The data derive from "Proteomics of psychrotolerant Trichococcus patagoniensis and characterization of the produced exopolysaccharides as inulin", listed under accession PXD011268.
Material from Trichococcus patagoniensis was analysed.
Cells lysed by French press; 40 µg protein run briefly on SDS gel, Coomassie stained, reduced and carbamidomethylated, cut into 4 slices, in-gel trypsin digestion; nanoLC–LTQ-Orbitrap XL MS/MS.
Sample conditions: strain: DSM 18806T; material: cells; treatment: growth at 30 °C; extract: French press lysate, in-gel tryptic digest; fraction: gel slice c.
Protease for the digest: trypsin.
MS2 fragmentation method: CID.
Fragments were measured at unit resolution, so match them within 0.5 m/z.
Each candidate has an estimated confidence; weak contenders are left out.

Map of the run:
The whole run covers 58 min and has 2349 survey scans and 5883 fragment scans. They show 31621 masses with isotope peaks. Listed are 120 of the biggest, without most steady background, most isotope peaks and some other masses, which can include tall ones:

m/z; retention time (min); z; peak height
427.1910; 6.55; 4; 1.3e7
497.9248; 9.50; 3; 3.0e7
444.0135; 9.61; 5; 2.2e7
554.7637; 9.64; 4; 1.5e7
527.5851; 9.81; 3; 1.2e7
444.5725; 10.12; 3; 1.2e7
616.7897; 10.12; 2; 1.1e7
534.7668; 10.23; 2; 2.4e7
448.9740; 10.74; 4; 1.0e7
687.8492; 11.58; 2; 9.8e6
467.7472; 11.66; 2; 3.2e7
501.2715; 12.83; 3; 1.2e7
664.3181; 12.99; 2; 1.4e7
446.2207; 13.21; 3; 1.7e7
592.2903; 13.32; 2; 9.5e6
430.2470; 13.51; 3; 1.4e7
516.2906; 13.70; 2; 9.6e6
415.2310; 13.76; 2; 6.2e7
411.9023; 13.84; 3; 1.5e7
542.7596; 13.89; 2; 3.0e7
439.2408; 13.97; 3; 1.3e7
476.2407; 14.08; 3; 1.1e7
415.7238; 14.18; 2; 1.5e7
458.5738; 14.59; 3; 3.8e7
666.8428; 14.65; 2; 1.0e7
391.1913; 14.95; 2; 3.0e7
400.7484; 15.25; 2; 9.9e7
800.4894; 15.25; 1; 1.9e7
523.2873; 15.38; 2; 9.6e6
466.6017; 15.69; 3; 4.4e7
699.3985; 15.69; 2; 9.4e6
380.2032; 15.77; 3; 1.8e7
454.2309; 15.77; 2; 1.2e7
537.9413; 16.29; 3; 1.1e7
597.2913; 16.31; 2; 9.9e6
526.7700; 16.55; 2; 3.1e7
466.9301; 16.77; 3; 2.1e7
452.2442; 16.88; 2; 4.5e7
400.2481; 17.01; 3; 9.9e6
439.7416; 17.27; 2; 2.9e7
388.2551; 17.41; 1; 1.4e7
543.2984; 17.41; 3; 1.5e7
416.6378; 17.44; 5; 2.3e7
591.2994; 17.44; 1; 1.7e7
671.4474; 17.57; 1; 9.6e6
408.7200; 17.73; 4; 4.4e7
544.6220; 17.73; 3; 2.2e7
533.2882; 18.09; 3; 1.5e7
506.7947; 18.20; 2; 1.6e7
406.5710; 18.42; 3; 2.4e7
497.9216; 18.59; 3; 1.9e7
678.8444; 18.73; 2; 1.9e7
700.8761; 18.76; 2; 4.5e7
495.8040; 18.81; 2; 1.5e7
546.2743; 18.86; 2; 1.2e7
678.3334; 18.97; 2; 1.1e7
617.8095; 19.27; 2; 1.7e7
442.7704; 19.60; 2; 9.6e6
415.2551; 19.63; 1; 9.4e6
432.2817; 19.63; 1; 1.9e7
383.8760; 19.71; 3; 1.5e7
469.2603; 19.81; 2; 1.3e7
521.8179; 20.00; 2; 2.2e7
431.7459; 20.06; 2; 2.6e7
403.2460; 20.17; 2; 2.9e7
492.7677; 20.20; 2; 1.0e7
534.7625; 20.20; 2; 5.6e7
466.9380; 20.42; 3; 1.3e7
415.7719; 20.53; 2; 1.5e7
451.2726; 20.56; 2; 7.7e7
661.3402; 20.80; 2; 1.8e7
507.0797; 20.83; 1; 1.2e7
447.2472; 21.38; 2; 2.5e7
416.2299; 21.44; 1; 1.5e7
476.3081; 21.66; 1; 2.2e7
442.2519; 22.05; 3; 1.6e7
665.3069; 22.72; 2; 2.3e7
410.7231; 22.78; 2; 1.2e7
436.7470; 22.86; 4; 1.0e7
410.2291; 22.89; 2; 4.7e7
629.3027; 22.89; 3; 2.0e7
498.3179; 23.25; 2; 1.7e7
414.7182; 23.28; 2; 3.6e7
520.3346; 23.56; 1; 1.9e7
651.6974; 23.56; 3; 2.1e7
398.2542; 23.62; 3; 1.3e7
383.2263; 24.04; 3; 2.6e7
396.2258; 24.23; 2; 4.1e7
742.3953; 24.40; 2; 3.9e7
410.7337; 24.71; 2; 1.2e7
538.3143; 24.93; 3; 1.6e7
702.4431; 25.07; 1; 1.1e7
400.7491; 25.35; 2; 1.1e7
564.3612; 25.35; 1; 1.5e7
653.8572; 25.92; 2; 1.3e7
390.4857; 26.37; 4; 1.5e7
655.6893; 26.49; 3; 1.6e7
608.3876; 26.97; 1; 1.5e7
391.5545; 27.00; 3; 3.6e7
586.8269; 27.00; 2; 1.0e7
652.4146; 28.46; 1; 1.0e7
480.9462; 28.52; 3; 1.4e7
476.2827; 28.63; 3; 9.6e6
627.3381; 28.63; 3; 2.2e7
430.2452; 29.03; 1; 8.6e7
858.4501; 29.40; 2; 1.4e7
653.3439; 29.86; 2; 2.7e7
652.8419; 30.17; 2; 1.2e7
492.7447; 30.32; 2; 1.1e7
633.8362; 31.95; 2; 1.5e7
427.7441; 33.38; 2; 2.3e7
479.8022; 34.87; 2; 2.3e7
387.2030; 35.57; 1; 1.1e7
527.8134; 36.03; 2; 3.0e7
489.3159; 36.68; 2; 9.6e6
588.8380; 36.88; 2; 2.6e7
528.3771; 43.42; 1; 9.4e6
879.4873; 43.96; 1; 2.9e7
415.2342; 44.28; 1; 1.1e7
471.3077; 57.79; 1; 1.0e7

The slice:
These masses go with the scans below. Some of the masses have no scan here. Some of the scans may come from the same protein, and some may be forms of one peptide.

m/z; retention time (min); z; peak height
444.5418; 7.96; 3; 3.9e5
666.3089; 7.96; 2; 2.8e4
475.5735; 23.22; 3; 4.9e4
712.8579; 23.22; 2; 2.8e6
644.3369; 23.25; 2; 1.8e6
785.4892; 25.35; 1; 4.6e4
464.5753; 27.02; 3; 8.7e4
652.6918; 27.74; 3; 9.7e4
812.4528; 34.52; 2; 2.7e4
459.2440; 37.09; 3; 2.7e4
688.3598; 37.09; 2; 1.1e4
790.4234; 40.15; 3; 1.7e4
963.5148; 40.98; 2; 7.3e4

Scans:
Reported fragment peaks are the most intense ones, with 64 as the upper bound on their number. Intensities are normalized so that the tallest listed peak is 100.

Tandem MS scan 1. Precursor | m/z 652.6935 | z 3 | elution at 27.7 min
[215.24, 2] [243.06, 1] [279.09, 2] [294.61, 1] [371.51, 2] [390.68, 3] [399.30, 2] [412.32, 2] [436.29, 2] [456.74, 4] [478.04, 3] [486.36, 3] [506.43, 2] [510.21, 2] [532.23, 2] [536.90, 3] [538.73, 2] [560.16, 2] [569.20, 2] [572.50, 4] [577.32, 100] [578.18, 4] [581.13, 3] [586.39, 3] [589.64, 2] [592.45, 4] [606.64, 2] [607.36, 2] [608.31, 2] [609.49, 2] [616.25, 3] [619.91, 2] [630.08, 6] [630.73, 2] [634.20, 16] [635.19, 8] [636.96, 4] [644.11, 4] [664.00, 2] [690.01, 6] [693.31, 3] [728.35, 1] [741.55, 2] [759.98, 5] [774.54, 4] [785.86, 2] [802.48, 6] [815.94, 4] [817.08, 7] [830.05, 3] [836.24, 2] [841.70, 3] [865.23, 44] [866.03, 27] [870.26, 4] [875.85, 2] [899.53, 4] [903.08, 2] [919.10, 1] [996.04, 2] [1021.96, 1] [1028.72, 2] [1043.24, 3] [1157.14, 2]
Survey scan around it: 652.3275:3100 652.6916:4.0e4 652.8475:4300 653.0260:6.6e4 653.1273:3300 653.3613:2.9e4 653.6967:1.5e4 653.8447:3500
Best hit: no reliable match

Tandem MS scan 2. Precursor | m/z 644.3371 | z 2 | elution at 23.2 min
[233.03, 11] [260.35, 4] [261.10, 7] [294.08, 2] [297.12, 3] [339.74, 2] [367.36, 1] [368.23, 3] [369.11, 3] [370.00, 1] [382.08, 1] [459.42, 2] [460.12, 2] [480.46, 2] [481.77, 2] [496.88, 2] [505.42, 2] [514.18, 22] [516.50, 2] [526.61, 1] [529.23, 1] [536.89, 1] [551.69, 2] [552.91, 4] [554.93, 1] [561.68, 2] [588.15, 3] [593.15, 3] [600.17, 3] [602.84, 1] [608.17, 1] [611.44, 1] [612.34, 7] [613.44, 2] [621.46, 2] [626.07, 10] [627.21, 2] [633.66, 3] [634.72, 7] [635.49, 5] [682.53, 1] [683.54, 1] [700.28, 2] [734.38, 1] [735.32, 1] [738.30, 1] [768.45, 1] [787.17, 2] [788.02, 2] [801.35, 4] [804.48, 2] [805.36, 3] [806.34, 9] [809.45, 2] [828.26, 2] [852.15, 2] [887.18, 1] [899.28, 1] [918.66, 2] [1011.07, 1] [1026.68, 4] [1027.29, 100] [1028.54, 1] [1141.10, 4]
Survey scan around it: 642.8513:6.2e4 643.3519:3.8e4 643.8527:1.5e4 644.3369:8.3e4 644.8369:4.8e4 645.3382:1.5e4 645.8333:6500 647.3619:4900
Best hit: M[Oxidation]LPENVQAEIK (very high, 99%)
Protein: Phosphoribosylformylglycinamidine cyclo-ligase (purM, A0A2T5IIF6)
Fragment matches:
233.03	a2
260.35	y2
261.10	b2
514.18	y9++
588.15	y5
700.28	b6
801.35	y7
1027.29	y9

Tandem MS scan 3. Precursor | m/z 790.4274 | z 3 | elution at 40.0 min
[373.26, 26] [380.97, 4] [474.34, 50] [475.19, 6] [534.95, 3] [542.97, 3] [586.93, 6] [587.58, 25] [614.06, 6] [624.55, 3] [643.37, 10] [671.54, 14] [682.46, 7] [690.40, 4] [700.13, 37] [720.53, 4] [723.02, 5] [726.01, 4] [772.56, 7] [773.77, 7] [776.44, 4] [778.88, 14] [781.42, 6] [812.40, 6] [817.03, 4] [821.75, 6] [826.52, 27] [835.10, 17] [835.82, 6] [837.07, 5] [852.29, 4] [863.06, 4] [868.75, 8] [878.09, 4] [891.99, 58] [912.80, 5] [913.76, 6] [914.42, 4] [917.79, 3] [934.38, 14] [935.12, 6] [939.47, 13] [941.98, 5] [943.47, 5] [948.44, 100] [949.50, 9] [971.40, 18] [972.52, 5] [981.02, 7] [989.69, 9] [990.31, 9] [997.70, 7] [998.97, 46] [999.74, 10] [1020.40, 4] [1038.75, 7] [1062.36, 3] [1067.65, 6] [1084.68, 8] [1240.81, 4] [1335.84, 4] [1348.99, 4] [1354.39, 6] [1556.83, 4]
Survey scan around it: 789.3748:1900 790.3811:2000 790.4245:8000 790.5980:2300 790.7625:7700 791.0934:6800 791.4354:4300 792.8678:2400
Best hit: LSDKVAGIEDQELGDVLLTPTR (very high, 99%)
Protein: Phosphoribosylformylglycinamidine cyclo-ligase (purM, A0A2T5IIF6)
Fragment matches:
373.26	y3
474.34	y4
475.19	y4 isotope
542.97	y10++
587.58	y5
643.37	b12++ or a7
671.54	y12++ or b7
682.46	y6-H2O
700.13	b13++
826.52	b16-H2O++
891.99	b17++
939.47	b18-H2O++
948.44	b18++
971.40	y9
972.52	y9 isotope
990.31	b19-H2O++
998.97	b19++
1067.65	y10-NH3
1084.68	y10

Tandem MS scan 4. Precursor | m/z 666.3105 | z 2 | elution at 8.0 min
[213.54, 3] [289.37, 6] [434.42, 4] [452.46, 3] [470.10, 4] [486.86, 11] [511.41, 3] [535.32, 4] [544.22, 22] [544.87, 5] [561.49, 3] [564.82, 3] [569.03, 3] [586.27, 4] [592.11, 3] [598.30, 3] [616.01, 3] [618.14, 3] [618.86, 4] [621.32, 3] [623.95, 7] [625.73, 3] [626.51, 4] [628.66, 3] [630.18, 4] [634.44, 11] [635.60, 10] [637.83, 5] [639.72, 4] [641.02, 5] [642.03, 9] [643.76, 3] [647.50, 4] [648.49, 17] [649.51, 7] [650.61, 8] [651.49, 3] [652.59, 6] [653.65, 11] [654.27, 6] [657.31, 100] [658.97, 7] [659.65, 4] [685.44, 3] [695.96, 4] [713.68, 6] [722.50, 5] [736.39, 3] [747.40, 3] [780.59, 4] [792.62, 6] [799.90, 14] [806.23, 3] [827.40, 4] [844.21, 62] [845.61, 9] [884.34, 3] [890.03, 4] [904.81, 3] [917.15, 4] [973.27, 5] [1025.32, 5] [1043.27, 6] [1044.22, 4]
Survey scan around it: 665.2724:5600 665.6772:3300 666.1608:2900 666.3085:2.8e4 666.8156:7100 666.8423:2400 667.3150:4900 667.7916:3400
Best hit: EDDKPETVENR (very high, 99%)
Protein: Adenylate kinase (adk, A0A2T5IP74)
Fragment matches:
470.10	b4-H2O
486.86	y8++
544.22	y9++
618.14	y5
657.31	precursor-H2O++
844.21	y7
1025.32	b9-H2O
1043.27	b9
1044.22	b9 isotope

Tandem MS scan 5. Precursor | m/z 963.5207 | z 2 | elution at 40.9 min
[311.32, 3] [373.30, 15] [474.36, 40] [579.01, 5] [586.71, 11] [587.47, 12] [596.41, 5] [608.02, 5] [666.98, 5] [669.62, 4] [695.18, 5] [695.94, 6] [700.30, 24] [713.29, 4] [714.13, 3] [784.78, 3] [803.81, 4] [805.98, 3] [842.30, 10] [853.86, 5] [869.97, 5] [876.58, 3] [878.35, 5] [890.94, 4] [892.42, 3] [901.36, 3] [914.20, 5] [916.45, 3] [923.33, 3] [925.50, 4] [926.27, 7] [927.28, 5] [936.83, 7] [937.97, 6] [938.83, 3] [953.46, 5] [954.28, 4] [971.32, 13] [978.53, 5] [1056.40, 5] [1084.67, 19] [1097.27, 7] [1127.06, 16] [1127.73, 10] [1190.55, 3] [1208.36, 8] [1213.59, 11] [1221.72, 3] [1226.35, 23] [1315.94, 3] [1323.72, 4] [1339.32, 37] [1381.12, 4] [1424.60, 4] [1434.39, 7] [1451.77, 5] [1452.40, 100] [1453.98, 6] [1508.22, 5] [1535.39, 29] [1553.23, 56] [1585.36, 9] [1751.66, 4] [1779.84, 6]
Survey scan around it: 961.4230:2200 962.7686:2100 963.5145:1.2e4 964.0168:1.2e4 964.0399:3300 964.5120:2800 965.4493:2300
Against scan 3, the neutral mass is about 443.23 Da lighter. Recurring here: that scan's y3, y4, y5, y9 and y10.
Best hit: VAGIEDQELGDVLLTPTR (very high, 99%)
Protein: Phosphoribosylformylglycinamidine cyclo-ligase (purM, A0A2T5IIF6)
Fragment matches:
373.30	y3
474.36	y4
587.47	y5
695.18	b7-H2O
700.30	y6
713.29	b7
842.30	b8
878.35	y16++
953.46	y9-H2O
954.28	y9-H2O isotope
971.32	y9
1084.67	y10
1208.36	b12-H2O
1213.59	y11
1226.35	b12
1323.72	y12-H2O
1339.32	b13
1424.60	a14
1452.40	b14
1585.36	y14
1751.66	b17

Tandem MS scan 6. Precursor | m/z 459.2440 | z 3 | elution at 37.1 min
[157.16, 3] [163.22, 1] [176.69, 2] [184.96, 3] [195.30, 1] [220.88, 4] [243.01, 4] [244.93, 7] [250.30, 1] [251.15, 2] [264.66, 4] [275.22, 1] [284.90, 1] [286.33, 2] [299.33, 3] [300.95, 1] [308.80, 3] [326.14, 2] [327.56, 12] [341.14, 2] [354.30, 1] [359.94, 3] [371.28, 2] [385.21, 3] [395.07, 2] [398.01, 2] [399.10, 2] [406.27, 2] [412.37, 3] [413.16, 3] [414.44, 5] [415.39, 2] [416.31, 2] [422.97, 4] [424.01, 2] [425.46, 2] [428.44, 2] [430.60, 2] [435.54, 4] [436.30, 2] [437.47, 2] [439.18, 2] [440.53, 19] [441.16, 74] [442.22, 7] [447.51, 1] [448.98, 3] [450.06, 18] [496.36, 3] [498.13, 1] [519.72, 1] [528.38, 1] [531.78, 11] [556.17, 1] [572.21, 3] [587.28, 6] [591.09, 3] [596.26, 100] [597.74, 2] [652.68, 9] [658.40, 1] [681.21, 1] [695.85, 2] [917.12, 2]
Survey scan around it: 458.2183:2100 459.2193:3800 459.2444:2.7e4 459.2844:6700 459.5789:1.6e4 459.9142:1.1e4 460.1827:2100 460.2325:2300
Best hit: ALEAIMDELDKK (very high, 99%)
Protein: Adenylate kinase (adk, A0A2T5IP74)
Fragment matches:
157.16	a2
385.21	b4
496.36	y8++
531.78	y9++
596.26	y10++
652.68	y11++

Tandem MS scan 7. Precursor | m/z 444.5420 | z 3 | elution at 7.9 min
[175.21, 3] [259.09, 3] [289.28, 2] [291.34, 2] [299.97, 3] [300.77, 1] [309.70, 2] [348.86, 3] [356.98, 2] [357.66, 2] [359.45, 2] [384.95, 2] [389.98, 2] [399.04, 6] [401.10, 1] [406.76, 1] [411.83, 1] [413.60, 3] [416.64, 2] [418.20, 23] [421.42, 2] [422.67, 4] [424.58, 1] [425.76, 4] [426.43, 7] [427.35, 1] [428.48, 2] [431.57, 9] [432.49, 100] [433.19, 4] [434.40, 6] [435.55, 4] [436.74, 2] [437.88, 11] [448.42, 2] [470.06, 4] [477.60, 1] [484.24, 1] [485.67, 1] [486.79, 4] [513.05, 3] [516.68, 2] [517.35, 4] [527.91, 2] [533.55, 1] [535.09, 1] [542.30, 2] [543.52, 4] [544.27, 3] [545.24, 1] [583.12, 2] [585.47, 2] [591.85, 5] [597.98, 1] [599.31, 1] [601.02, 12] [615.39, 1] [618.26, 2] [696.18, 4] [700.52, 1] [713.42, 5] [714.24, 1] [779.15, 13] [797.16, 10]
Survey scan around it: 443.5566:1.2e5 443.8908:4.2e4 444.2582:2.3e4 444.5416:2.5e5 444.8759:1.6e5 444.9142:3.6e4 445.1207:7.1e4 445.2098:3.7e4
Best hit: EDDKPETVENR (very high, 99%)
Protein: Adenylate kinase (adk, A0A2T5IP74)
Fragment matches:
175.21	y1
289.28	y2
418.20	y3
486.79	y8++
517.35	y4

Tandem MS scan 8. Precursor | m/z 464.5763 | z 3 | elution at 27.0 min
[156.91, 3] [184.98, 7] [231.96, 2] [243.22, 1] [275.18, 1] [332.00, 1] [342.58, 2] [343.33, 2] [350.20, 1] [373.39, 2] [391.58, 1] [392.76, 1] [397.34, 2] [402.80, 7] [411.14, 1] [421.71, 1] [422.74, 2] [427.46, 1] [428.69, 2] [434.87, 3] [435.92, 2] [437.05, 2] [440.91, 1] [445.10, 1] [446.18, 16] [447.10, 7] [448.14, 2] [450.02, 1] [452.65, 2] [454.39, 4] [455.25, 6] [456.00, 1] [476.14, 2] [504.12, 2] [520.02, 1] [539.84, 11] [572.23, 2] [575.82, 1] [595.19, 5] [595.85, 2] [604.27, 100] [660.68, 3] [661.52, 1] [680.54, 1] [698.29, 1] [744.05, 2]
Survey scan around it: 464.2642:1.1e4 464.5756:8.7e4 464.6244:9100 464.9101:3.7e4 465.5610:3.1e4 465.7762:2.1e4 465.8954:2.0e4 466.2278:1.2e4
Best hit: ALEAIM[Oxidation]DELDKK (very high, 99%)
Protein: Adenylate kinase (adk, A0A2T5IP74)
Fragment matches:
184.98	b2
539.84	y9++
604.27	y10++

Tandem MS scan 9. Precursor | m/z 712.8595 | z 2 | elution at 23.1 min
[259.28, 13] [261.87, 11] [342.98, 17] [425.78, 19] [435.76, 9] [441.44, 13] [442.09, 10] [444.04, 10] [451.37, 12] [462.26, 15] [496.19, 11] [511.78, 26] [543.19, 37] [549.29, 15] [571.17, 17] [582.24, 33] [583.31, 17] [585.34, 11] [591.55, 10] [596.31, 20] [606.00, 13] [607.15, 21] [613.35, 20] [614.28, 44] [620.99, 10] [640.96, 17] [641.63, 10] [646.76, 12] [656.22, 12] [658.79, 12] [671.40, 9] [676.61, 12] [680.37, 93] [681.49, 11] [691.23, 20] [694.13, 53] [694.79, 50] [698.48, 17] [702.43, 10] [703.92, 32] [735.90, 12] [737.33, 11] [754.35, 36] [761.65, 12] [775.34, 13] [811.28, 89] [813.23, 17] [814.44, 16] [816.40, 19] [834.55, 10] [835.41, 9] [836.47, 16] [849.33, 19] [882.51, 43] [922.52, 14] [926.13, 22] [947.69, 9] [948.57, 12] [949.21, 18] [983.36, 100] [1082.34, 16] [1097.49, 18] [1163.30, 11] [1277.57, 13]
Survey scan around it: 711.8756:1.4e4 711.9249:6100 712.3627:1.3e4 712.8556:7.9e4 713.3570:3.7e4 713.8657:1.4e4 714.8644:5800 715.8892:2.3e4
Best hit: AGVDVTAGYETVSR (very high, 99%)
Protein: Phosphoribosylformylglycinamidine cyclo-ligase (purM, A0A2T5IIF6)
Fragment matches:
342.98	b4
442.09	b5
462.26	y4
543.19	b6
596.31	b7-H2O
614.28	b7
671.40	b8
703.92	precursor-H2O++
737.33	y6-NH3
754.35	y6
811.28	y7
816.40	b9-H2O
882.51	y8
983.36	y9

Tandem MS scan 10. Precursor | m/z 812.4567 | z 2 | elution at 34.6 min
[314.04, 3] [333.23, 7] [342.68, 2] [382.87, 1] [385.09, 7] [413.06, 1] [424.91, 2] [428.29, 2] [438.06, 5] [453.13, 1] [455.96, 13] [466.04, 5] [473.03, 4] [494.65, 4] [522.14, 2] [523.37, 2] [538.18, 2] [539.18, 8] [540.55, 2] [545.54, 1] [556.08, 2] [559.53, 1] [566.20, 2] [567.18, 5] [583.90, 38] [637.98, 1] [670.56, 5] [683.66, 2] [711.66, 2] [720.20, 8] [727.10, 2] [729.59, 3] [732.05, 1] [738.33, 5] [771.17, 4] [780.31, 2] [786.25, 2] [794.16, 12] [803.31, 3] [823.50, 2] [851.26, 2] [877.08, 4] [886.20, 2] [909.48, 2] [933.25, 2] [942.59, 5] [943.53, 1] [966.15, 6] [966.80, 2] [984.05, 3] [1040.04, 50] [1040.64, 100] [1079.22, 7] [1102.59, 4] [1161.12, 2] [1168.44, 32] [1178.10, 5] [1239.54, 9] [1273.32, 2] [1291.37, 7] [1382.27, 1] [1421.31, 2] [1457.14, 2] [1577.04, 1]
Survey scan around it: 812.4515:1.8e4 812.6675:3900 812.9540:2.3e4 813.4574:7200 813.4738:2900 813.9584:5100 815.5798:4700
Best hit: ALEAAQPGDIIVIDAK (very high, 99%)
Protein: Putative 4-hydroxy-4-methyl-2-oxoglutarate aldolase (C8U37_104107, A0A2T5INU6)
Fragment matches:
314.04	b3
385.09	b4
438.06	b5-H2O
455.96	b5
556.08	a6
567.18	b6-NH3
583.90	b6
720.20	b8-H2O or y14++
738.33	b8
771.17	y7
803.31	precursor-H2O++
966.15	b10
1040.64	y10
1079.22	b11
1168.44	y11
1239.54	y12
1291.37	b13

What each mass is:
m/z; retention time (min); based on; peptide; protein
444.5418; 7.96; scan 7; EDDKPETVENR; adk
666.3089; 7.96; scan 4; EDDKPETVENR; adk
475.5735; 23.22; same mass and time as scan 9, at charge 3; AGVDVTAGYETVSR; purM
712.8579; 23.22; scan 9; AGVDVTAGYETVSR; purM
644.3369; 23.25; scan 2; M[Oxidation]LPENVQAEIK; purM
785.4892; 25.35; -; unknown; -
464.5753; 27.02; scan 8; ALEAIM[Oxidation]DELDKK; adk
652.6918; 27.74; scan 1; unknown; -
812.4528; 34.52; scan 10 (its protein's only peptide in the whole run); ALEAAQPGDIIVIDAK; Putative 4-hydroxy-4-methyl-2-oxoglutarate aldolase (A0A2T5INU6) (rests on one peptide)
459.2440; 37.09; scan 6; ALEAIMDELDKK; adk
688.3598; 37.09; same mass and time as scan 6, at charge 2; ALEAIMDELDKK; adk
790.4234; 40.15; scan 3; LSDKVAGIEDQELGDVLLTPTR; purM
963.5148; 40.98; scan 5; VAGIEDQELGDVLLTPTR; purM

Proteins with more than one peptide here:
- Scans 2, 3, 5 and 9: 4 peptides of Phosphoribosylformylglycinamidine cyclo-ligase (purM, A0A2T5IIF6). These scans cover residues 8-21, 206-227 and 260-270 of its 349 residues.
- Scans 4, 6, 7 and 8: 2 peptides of Adenylate kinase (adk, A0A2T5IP74). These scans cover residues 96-107 and 163-173 of its 215 residues.